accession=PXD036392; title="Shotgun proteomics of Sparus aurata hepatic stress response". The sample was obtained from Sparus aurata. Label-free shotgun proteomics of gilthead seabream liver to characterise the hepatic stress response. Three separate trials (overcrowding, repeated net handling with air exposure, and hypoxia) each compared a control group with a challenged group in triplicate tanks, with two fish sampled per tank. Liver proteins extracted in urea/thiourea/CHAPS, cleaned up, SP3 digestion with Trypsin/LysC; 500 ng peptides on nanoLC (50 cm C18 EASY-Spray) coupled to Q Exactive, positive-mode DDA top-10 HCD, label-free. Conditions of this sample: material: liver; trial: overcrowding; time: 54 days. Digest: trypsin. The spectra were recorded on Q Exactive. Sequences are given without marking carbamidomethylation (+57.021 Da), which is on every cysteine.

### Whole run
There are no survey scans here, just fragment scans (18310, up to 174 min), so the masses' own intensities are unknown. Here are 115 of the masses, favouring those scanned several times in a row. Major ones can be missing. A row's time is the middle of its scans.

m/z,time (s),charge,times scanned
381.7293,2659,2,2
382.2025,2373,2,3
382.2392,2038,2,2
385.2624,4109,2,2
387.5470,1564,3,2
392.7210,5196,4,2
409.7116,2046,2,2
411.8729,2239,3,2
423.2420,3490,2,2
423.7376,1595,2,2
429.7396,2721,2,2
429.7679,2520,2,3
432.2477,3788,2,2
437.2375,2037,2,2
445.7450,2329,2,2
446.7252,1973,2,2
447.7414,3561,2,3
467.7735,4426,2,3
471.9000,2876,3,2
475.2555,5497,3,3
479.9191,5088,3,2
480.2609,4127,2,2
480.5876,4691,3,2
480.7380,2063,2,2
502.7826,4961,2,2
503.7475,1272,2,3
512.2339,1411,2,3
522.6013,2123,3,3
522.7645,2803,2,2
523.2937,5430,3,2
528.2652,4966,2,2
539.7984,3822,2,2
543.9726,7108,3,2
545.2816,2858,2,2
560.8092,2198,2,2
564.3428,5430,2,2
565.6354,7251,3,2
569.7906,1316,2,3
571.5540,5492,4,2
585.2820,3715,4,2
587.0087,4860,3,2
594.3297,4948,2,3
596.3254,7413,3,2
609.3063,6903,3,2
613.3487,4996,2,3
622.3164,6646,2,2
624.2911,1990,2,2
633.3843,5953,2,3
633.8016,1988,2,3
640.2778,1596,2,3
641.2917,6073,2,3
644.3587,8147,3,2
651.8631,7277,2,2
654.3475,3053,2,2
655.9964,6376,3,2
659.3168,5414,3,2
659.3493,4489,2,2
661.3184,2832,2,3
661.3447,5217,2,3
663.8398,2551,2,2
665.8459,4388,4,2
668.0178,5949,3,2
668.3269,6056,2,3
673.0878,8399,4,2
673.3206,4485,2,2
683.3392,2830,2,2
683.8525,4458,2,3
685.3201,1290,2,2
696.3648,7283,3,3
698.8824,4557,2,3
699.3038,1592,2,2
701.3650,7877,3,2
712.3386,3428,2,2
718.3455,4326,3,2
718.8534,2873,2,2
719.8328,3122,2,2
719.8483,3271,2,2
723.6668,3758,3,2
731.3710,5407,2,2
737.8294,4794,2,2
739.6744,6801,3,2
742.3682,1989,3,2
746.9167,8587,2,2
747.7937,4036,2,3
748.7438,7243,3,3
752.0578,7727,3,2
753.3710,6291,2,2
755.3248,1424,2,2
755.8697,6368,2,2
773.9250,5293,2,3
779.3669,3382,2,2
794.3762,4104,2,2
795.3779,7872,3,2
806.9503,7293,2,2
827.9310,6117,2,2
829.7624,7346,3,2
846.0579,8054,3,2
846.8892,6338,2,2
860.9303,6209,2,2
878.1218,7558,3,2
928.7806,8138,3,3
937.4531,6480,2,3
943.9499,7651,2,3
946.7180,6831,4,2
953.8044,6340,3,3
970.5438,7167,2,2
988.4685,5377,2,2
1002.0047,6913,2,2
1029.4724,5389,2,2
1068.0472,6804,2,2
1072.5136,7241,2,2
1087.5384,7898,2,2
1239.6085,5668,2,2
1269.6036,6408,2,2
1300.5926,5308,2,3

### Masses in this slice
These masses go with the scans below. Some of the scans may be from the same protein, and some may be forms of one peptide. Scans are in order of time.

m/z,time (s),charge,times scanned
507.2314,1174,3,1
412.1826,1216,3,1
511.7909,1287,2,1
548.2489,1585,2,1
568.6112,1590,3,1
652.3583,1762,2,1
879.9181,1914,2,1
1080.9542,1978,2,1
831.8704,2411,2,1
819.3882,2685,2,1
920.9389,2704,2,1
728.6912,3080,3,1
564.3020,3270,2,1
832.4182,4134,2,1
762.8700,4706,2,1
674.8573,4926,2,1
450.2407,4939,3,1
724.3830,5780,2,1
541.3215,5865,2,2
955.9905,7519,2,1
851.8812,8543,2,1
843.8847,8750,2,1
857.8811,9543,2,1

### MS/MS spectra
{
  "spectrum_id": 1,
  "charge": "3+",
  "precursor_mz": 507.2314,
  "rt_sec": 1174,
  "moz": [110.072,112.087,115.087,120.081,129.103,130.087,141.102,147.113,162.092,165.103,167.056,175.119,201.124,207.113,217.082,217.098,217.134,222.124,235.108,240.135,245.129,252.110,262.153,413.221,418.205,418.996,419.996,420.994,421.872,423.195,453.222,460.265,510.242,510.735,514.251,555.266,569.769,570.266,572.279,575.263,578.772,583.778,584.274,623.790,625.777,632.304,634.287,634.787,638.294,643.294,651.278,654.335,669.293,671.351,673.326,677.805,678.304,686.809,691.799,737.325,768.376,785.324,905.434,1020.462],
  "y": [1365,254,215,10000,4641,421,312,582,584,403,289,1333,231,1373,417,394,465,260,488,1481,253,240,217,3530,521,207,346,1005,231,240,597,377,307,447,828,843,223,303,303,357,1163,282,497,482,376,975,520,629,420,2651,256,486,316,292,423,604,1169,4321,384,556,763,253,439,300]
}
Putative peptide: FSEESDHVERER (0.99)
Protein: Hemopexin (hpxa, A0A671W147)
Fragment assignments: {"110.07": "imm. H", "112.09": "imm. R-NH3", "120.08": "imm. F", "175.12": "y1", "207.11": "a2", "217.08": "SE internal", "217.10": "b2-H2O", "222.12": "y3-NH3(2+)", "235.11": "b2", "413.22": "y6(2+)", "460.27": "y3", "514.25": "y8(2+)", "569.77": "y9-H2O(2+)", "570.27": "y9-H2O(2+) 13C", "572.28": "y4-NH3", "578.77": "y9(2+)", "634.29": "y10-H2O(2+)", "634.79": "y10-NH3(2+)", "643.29": "y10(2+)", "671.35": "y5-NH3", "677.81": "y11-H2O(2+)", "686.81": "y11(2+)"}

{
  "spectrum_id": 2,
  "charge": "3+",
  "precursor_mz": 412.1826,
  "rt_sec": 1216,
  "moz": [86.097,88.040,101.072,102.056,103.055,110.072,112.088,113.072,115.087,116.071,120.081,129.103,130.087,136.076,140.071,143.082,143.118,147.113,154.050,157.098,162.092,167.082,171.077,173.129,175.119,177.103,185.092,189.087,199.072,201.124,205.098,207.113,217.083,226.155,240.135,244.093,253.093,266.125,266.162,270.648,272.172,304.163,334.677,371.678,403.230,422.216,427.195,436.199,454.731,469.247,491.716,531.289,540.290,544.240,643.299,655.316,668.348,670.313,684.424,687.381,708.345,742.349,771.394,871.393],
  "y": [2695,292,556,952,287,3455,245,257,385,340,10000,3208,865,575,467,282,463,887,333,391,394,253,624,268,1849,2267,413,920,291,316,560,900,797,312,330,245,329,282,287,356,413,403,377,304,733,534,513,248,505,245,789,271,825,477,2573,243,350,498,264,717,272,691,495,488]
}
Relative to scan 1, the neutral mass is about 285.15 Da lighter. Shared peaks include that scan's y1. Moved by the same mass, divided by the ion's charge: scan 1's y6(2+) to 270.65 (y4(2+) here), y8(2+) to 371.68 (y6(2+) here), y9(2+) to 436.20 (y7(2+) here), y11(2+) to 544.24 (y9(2+) here).
Putative peptide: FSEESDHVER (0.99)
Protein: Hemopexin (hpxa, A0A671W147)
Fragment assignments: {"88.04": "imm. D", "102.06": "imm. E", "110.07": "imm. H", "112.09": "imm. R-NH3", "120.08": "imm. F", "175.12": "y1", "189.09": "SE-CO internal", "199.07": "SE-H2O internal", "207.11": "a2", "217.08": "SE internal", "253.09": "DH internal", "270.65": "y4(2+)", "304.16": "y2", "371.68": "y6(2+)", "403.23": "y3", "427.20": "y7-H2O(2+)", "436.20": "y7(2+)", "491.72": "y8-H2O(2+)", "540.29": "y4", "544.24": "y9(2+)", "655.32": "y5", "742.35": "y6", "871.39": "y7"}

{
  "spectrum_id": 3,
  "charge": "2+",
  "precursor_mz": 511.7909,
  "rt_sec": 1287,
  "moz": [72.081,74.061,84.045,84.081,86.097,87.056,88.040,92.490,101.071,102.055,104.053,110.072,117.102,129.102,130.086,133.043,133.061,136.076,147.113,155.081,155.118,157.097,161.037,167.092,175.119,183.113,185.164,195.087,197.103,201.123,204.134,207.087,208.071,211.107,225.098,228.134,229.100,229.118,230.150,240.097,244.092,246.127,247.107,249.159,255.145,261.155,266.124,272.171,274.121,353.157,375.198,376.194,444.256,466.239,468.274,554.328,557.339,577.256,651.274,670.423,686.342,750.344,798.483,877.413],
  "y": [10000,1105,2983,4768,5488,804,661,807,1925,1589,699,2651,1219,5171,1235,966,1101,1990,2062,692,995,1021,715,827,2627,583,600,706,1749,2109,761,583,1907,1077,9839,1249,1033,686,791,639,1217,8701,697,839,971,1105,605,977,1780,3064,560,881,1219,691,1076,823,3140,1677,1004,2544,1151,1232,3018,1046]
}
Putative peptide: SHQIIATPR (0.99)
Protein: a variant or close relative of Cytochrome P450, family 2, subfamily Y, polypeptide 3 (LOC115575969, A0A671WT51)
Fragment assignments: {"74.06": "imm. T", "84.05": "imm. Q-NH3", "86.10": "imm. L/I", "101.07": "imm. Q", "110.07": "imm. H", "175.12": "y1", "197.10": "a2", "207.09": "b2-H2O", "225.10": "b2", "255.15": "y2-NH3", "272.17": "y2", "353.16": "b3", "444.26": "y4", "466.24": "b4", "468.27": "y8(2+)", "557.34": "y5", "670.42": "y6", "798.48": "y7"}

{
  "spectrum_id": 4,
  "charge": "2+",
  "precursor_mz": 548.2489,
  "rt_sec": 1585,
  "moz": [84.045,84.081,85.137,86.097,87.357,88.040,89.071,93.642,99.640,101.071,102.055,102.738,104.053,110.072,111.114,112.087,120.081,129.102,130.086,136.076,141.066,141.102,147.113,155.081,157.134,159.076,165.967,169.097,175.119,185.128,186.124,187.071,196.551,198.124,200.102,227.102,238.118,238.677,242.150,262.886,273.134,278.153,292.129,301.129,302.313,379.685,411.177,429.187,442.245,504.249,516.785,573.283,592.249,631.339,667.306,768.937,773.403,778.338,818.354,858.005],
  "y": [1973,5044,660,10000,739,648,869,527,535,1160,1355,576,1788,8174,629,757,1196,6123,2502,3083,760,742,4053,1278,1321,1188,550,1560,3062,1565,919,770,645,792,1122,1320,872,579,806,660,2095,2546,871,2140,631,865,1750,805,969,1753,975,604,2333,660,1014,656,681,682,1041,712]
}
Putative peptide: HYQYPEMK (0.99)
Protein: ATP-binding cassette sub-family E member 1 (ABCE1, A0A671TQV9)
Fragment assignments: {"84.05": "imm. E-H2O", "84.08": "imm. K-NH3", "101.07": "imm. Q", "102.06": "imm. E", "104.05": "imm. M", "110.07": "imm. H", "129.10": "y1-H2O", "130.09": "y1-NH3", "136.08": "imm. Y", "147.11": "y1", "273.13": "a2", "278.15": "y2", "301.13": "b2", "411.18": "b3-H2O", "429.19": "b3", "504.25": "y4", "592.25": "b4", "667.31": "y5", "778.34": "y6-NH3", "818.35": "b6"}

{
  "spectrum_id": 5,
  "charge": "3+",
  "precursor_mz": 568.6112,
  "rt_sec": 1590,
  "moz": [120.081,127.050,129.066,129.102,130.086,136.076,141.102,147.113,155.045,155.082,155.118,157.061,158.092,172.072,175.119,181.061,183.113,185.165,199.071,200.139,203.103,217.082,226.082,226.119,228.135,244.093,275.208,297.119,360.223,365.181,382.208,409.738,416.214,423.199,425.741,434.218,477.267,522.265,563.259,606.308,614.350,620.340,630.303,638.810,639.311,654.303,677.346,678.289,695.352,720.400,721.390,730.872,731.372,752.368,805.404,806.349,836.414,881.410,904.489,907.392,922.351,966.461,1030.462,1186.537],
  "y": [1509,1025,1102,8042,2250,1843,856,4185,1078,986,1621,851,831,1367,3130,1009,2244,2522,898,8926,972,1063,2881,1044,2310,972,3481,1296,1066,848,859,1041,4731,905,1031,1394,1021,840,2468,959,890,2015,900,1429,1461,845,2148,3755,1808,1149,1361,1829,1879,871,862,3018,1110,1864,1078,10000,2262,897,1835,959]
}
Putative peptide: ENALDRAEQAESDKK (0.70); alternatively ENAIDRAEQAESDKK (0.30)
Protein: Tropomyosin 1 (TPM1, A0A671XVK0)
Fragment assignments (first sequence): {"129.10": "y1-H2O", "130.09": "y1-NH3", "147.11": "y1", "226.08": "b2-H2O", "244.09": "b2", "275.21": "y2", "297.12": "b3-H2O", "477.27": "y4", "606.31": "y5", "630.30": "y11-NH3(2+)", "638.81": "y11(2+)", "639.31": "y11(2+) 13C", "677.35": "y6", "695.35": "y12(2+)", "730.87": "y13(2+)", "731.37": "y13(2+) 13C", "752.37": "b7-H2O", "805.40": "y7", "881.41": "b8-H2O"}
Probably mixed in: GNEDTPYNVK, 2+, precursor 568.76. Ions: b2 172.07, y3 360.22, y5 620.34, y6 721.39, y7 836.41

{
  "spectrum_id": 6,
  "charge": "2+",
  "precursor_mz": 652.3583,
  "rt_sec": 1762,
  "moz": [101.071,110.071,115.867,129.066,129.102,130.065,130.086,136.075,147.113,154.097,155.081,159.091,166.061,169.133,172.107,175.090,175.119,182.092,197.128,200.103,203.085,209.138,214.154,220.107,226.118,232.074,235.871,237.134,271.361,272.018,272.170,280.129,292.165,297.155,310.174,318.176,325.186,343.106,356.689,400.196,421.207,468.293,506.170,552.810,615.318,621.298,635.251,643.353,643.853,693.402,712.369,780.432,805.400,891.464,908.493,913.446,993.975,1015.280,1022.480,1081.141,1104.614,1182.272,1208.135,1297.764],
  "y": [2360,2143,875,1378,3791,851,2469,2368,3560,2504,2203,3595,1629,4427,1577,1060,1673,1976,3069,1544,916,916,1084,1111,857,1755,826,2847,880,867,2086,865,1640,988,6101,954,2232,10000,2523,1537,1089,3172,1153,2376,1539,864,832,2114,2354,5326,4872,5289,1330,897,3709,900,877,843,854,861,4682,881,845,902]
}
Putative peptide: QAPVQSPQPVPR (0.99)
Protein: Protein transport protein Sec31A (SEC31B, A0A671XY19)
Fragment assignments: {"101.07": "a1", "172.11": "a2", "175.12": "y1", "182.09": "b2-H2O", "200.10": "b2", "272.17": "y2", "280.13": "b3-NH3", "297.16": "b3", "325.19": "PVQ internal", "468.29": "y4", "552.81": "y10(2+)", "643.35": "p-H2O(2+)", "643.85": "p-H2O(2+) 13C", "693.40": "y6", "780.43": "y7", "891.46": "y8-NH3", "908.49": "y8", "1104.61": "y10"}

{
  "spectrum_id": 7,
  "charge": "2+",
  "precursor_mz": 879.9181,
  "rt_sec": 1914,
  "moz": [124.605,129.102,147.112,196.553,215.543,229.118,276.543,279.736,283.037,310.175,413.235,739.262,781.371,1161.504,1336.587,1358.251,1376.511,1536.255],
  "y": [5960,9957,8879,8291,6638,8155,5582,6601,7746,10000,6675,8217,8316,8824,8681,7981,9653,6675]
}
Putative peptide: VEQLQNHENEDIYK (0.90)
Protein: Importin subunit alpha (KPNA4, A0A671V1C9)
Fragment assignments: {"129.10": "y1-H2O", "147.11": "y1", "229.12": "b2", "310.18": "y2", "781.37": "y6", "1161.50": "y9"}

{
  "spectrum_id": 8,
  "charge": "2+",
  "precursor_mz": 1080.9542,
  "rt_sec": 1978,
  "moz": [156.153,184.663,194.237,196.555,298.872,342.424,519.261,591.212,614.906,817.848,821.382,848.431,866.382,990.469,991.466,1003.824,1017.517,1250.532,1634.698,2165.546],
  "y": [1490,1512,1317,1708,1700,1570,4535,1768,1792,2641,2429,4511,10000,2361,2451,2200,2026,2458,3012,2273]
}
Putative peptide: AEDNPPDTAAENDSQSPMGSK (0.90)
Protein: Oxidation resistance protein 1 (OXR1, A0A671VIS8)
Fragment assignments: {"519.26": "y5", "817.85": "y16(2+)", "821.38": "y8", "866.38": "y17(2+)", "1250.53": "y12", "1634.70": "y16"}

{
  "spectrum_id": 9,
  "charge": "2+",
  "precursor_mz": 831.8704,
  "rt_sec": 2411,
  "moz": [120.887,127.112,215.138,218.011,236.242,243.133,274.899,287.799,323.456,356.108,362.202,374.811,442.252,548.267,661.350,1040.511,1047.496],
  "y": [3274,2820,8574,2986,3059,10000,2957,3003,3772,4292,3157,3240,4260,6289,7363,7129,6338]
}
Putative peptide: LEEDEEEQLDANTK (0.90)
Protein: Sorting nexin 7 (SNX7, A0A671WJ47)
Fragment assignments: {"215.14": "a2", "243.13": "b2", "362.20": "y3", "548.27": "y5", "661.35": "y6", "1047.50": "y9"}

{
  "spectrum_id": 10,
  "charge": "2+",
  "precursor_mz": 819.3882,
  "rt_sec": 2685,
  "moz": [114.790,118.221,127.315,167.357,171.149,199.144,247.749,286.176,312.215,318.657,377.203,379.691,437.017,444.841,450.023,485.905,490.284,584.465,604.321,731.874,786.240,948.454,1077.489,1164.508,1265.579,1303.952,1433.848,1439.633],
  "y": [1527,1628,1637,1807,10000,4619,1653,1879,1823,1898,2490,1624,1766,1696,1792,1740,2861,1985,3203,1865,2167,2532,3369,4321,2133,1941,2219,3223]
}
Putative peptide: VVSSTSEEEEALTEK (0.99)
Protein: Oxidation resistance protein 1 (OXR1, A0A671VIS8)
Fragment assignments: {"171.15": "a2", "199.14": "b2", "286.18": "b3", "377.20": "y3", "490.28": "y4", "948.45": "y8", "1077.49": "y9", "1164.51": "y10", "1265.58": "y11", "1439.63": "y13"}

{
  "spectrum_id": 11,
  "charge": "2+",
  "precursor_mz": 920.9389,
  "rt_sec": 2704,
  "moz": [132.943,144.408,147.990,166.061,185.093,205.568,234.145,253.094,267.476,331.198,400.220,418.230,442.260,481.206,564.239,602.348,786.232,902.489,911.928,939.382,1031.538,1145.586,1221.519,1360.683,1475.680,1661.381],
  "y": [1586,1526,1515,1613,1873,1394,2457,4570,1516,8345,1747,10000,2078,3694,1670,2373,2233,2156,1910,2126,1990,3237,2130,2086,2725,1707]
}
Putative peptide: (+27.99)-HSLDTNNEGGSVAISPSK (0.85)
Protein: pancreatic elastase II (LOC115584397, A0A671X997)
Fragment assignments: {"166.06": "b1", "185.09": "SP internal", "234.15": "y2", "253.09": "b2", "331.20": "y3", "400.22": "y4-H2O", "418.23": "y4", "481.21": "b4", "564.24": "b5-H2O", "602.35": "y6", "902.49": "y10", "911.93": "p-H2O(2+)", "939.38": "b8", "1031.54": "y11", "1145.59": "y12", "1221.52": "b12-H2O", "1360.68": "y14"}

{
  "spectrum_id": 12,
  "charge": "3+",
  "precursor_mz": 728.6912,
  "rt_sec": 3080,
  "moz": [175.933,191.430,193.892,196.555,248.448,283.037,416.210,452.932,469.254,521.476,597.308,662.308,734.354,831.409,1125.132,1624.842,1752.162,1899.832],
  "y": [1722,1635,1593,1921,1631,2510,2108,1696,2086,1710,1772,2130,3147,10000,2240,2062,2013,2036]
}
Putative peptide: LFHAQGEASVGQQPPNSFNR (0.60)
Protein: Protein transport protein Sec31A (SEC31B, A0A671XY19), if the peptide is right
Fragment assignments: {"416.21": "y7(2+)", "469.25": "b4", "597.31": "b5", "734.35": "y6", "831.41": "y7"}

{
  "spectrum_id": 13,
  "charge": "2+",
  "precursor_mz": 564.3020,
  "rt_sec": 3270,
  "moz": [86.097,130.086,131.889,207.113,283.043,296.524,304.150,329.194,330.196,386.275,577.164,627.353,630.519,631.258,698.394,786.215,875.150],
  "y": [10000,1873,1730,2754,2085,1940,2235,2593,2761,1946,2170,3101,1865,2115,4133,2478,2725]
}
Putative peptide: GMLQAGQIPGR (0.90)
Protein: Small nuclear ribonucleoprotein polypeptide A' (SNRPA1, A0A671UBW3)
Fragment assignments: {"86.10": "imm. L/I", "329.19": "y3", "627.35": "y6", "698.39": "y7"}

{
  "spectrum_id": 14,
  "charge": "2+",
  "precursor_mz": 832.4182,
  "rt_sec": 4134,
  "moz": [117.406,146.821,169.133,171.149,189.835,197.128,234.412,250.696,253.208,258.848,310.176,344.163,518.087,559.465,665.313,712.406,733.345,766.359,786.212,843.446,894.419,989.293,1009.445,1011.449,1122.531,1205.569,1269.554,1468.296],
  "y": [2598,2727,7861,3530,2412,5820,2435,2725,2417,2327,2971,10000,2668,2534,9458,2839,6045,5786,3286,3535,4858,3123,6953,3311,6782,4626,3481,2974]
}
Putative peptide: VVPVM(+15.99)IDQTPEEYK (0.99)
Protein: folate gamma-glutamyl hydrolase (GGH, A0A671XSR7)
Fragment assignments: {"169.13": "VP-CO internal", "171.15": "a2", "197.13": "VP internal", "310.18": "y2", "344.16": "PVM(+15.99) internal", "665.31": "y5", "733.35": "y12(2+)", "766.36": "y6", "894.42": "y7", "1009.45": "y8", "1122.53": "y9", "1205.57": "y10-CH4SO", "1269.55": "y10"}

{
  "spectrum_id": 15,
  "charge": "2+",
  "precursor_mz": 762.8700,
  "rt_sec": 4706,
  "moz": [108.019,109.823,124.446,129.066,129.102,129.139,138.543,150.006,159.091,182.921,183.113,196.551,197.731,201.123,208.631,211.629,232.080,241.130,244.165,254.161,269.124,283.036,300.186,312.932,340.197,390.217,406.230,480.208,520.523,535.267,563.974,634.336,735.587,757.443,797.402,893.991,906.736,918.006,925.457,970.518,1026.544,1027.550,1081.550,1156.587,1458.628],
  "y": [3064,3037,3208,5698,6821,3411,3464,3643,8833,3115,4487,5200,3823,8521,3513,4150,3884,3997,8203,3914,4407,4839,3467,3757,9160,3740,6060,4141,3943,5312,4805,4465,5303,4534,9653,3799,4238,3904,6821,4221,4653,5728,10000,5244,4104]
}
Putative peptide: AGEWGVQYVETSAK (0.99)
Protein: small monomeric GTPase (LOC115577097, A0A671X4P7)
Fragment assignments: {"129.07": "b2", "129.10": "y1-H2O", "159.09": "imm. W", "201.12": "y2-NH3", "406.23": "y4", "535.27": "y5", "634.34": "y6", "797.40": "y7", "925.46": "y8", "1081.55": "y10"}

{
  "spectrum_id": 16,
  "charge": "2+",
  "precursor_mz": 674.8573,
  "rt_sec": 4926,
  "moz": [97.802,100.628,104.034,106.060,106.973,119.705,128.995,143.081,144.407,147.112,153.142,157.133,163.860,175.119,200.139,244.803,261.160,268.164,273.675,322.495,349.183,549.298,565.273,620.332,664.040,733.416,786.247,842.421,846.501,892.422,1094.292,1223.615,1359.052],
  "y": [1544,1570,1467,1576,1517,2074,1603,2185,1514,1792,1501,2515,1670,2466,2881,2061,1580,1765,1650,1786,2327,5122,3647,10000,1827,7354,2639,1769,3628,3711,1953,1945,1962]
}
Putative peptide: AAGSSELLASLSSR (0.99)
Protein: Probable imidazolonepropionase (AMDHD1, A0A671WWB4)
Fragment assignments: {"143.08": "b2", "175.12": "y1", "349.18": "y3", "549.30": "y5", "620.33": "y6", "733.42": "y7", "846.50": "y8"}

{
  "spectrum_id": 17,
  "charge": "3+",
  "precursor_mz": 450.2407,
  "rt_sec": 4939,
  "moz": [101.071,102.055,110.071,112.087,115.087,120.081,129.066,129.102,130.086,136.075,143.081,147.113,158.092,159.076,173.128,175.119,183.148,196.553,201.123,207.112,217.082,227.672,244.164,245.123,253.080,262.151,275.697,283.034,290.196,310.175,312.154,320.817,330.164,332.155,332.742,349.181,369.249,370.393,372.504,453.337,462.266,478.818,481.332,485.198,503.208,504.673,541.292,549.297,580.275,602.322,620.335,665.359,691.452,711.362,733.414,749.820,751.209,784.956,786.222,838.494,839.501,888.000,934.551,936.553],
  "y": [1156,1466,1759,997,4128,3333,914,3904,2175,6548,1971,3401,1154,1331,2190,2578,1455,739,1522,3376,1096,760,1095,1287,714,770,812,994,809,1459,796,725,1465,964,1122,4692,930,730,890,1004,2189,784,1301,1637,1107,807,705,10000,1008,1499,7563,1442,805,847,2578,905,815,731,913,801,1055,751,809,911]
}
The same neutral mass as scan 16, at another charge and at about the same time. Shared peaks include scan 16's b2, y1, y3, y5, y6 and y7.
Putative peptide: AAGSSELLASLSSR (0.99)
Protein: Probable imidazolonepropionase (AMDHD1, A0A671WWB4)
Fragment assignments: {"101.07": "AG-CO internal", "102.06": "imm. E", "112.09": "imm. R-NH3", "115.09": "a2", "129.07": "AG internal", "143.08": "b2", "158.09": "y1-NH3", "159.08": "AS internal", "173.13": "SL-CO internal", "175.12": "y1", "201.12": "SL internal", "217.08": "SE internal", "245.12": "y2-NH3", "262.15": "y2", "312.15": "SEL-H2O internal", "330.16": "SEL internal", "332.16": "y3-NH3", "349.18": "y3", "462.27": "y4", "485.20": "b6-H2O", "503.21": "b6", "549.30": "y5", "602.32": "y6-H2O", "620.34": "y6", "711.36": "b8-H2O", "733.41": "y7"}

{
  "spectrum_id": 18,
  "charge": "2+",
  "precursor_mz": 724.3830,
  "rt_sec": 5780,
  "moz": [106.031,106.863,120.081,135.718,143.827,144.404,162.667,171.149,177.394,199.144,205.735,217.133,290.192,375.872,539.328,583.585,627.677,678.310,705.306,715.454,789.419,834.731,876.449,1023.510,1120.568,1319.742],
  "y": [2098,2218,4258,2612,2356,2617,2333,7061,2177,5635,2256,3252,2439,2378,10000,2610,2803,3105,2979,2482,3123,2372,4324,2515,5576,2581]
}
Putative peptide: VVEEPYTVREAR (0.55)
Protein: Clustered mitochondria protein homolog (CLUH, A0A671XM97), if the peptide is right
Fragment assignments: {"171.15": "a2", "199.14": "b2", "1120.57": "y9"}

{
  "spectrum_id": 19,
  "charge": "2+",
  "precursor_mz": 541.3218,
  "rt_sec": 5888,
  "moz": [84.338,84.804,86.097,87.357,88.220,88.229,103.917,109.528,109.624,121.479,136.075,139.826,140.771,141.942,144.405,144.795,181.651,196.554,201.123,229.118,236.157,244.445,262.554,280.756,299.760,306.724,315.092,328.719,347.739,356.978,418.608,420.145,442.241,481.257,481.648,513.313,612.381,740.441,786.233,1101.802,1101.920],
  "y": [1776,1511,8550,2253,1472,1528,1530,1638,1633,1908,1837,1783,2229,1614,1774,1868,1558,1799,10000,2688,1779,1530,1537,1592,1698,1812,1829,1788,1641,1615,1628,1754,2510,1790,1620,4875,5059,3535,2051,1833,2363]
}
Putative peptide: DILQVQLPR (0.99)
Protein: Probable imidazolonepropionase (AMDHD1, A0A671WWB4)
Fragment assignments: {"86.10": "imm. L/I", "201.12": "a2", "229.12": "b2", "513.31": "y4", "612.38": "y5", "740.44": "y6"}

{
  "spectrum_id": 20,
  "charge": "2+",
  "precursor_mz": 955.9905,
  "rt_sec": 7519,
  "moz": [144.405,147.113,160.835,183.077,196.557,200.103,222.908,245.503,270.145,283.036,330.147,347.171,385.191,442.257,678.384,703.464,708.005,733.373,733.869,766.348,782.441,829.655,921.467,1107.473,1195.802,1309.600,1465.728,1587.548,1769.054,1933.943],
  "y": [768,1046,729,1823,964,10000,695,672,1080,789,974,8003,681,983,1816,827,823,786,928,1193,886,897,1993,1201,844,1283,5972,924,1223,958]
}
Putative peptide: AQFVPGYNLGGEGFDIVK (0.90)
Protein: Perforin-1-like (LOC115585320, A0A671TGM2)
Fragment assignments: {"147.11": "y1", "183.08": "b2-NH3", "200.10": "b2", "330.15": "b3-NH3", "347.17": "b3", "678.38": "y6", "733.37": "y14(2+)", "733.87": "y14(2+) 13C", "921.47": "y9", "1465.73": "y14"}

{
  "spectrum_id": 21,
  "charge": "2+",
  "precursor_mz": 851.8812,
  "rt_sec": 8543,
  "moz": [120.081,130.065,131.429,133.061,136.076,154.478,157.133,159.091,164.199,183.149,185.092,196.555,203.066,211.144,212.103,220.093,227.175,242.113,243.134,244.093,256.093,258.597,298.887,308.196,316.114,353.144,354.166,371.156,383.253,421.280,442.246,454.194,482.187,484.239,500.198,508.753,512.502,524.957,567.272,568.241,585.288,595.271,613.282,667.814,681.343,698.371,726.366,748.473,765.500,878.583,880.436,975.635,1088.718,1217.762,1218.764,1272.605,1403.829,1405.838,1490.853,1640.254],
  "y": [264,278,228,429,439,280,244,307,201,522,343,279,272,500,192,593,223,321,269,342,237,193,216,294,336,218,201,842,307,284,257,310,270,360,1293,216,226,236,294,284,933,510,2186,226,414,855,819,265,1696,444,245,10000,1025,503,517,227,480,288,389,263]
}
Putative peptide: VSAYM(+15.99)SWINNVMASN (0.55)
Protein: pancreatic elastase II (LOC115584397, A0A671X997), if the peptide is right
Fragment assignments: {"133.06": "y1", "136.08": "imm. Y", "159.09": "imm. W", "203.07": "y2-NH3", "220.09": "y2", "568.24": "b5"}

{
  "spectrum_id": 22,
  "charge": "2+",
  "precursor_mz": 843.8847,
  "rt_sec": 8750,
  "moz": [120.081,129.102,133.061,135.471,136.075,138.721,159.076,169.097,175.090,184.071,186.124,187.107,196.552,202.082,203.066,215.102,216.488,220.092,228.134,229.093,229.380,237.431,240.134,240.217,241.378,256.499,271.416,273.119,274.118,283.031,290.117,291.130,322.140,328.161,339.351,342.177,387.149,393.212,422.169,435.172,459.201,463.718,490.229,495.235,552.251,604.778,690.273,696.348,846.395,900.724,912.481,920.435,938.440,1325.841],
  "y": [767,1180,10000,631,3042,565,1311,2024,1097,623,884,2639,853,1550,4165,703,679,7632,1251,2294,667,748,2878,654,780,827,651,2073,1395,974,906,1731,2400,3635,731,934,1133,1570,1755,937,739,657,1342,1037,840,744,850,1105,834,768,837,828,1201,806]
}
Putative peptide: VSAYMSWINNVMASN (0.99)
Protein: pancreatic elastase II (LOC115584397, A0A671X997)
Fragment assignments: {"133.06": "y1", "136.08": "imm. Y", "159.08": "SA internal", "169.10": "b2-H2O", "187.11": "b2", "202.08": "y2-H2O", "203.07": "y2-NH3", "220.09": "y2", "228.13": "IN internal", "229.09": "NN internal", "240.13": "b3-H2O", "273.12": "y3-H2O", "274.12": "SW internal", "290.12": "MAS internal", "291.13": "y3", "322.14": "SAY internal", "328.16": "NNV internal", "342.18": "INN internal", "422.17": "y4", "459.20": "NNVM internal", "552.25": "b5", "920.44": "b8-H2O", "938.44": "b8"}

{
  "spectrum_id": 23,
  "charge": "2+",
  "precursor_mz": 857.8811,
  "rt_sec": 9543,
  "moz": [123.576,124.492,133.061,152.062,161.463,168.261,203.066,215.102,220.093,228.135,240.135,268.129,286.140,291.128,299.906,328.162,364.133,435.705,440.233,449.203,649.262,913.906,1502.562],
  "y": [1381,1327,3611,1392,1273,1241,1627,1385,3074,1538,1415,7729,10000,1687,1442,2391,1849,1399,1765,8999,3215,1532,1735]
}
Putative peptide: (+27.99)-VSAYMSWINNVMASN (0.40)
Protein: pancreatic elastase II (LOC115584397, A0A671X997), if the peptide is right
Fragment assignments: {"133.06": "y1", "203.07": "y2-NH3", "215.10": "b2", "220.09": "y2", "228.14": "IN internal", "268.13": "b3-H2O", "286.14": "b3", "291.13": "y3", "328.16": "NNV internal", "449.20": "b4", "649.26": "b6-H2O"}

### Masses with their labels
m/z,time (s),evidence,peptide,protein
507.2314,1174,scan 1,FSEESDHVERER,hpxa
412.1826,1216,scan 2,FSEESDHVER,hpxa
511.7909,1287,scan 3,SHQIIATPR,"a variant or close relative of Cytochrome P450, family 2, subfamily Y, polypeptide 3 (A0A671WT51)"
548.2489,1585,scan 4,HYQYPEMK,ABCE1
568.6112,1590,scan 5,ENALDRAEQAESDKK (I or L uncertain),TPM1
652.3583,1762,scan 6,QAPVQSPQPVPR,SEC31B
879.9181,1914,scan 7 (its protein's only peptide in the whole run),VEQLQNHENEDIYK,KPNA4 (rests on one peptide)
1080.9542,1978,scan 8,AEDNPPDTAAENDSQSPMGSK,OXR1
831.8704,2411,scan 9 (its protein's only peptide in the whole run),LEEDEEEQLDANTK,SNX7 (rests on one peptide)
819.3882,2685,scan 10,VVSSTSEEEEALTEK,OXR1
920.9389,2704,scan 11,(+27.99)-HSLDTNNEGGSVAISPSK,pancreatic elastase II (A0A671X997)
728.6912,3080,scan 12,LFHAQGEASVGQQPPNSFNR (uncertain),"SEC31B, if the peptide is right"
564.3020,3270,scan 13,GMLQAGQIPGR,SNRPA1
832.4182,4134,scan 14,VVPVM(+15.99)IDQTPEEYK,GGH
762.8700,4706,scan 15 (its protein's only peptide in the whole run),AGEWGVQYVETSAK,small monomeric GTPase (A0A671X4P7) (rests on one peptide)
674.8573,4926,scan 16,AAGSSELLASLSSR,AMDHD1
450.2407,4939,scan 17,AAGSSELLASLSSR,AMDHD1
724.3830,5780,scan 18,VVEEPYTVREAR (uncertain),"CLUH, if the peptide is right"
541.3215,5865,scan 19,DILQVQLPR,AMDHD1
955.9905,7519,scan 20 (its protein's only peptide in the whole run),AQFVPGYNLGGEGFDIVK,Perforin-1-like (A0A671TGM2) (rests on one peptide)
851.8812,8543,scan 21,VSAYM(+15.99)SWINNVMASN (uncertain),"pancreatic elastase II (A0A671X997), if the peptide is right"
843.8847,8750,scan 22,VSAYMSWINNVMASN,pancreatic elastase II (A0A671X997)
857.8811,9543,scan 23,(+27.99)-VSAYMSWINNVMASN (only a guess),"pancreatic elastase II (A0A671X997), if the peptide is right"

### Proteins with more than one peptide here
- Scans 1 and 2: 2 peptides of Hemopexin (hpxa, A0A671W147). These scans cover residues 224-235 of its 425 residues.
- Scans 8 and 10: 2 peptides of Oxidation resistance protein 1 (OXR1, A0A671VIS8). These scans cover residues 200-214 and 401-421 of its 843 residues.
- Scans 11 and 22: 2 peptides of pancreatic elastase II (LOC115584397, A0A671X997). These scans cover residues 88-105 and 254-268 of its 268 residues. Scans 21 and 23 may belong here too.
- Scans 16, 17 and 19: 2 peptides of Probable imidazolonepropionase (AMDHD1, A0A671WWB4). These scans cover residues 128-141 and 206-214 of its 432 residues.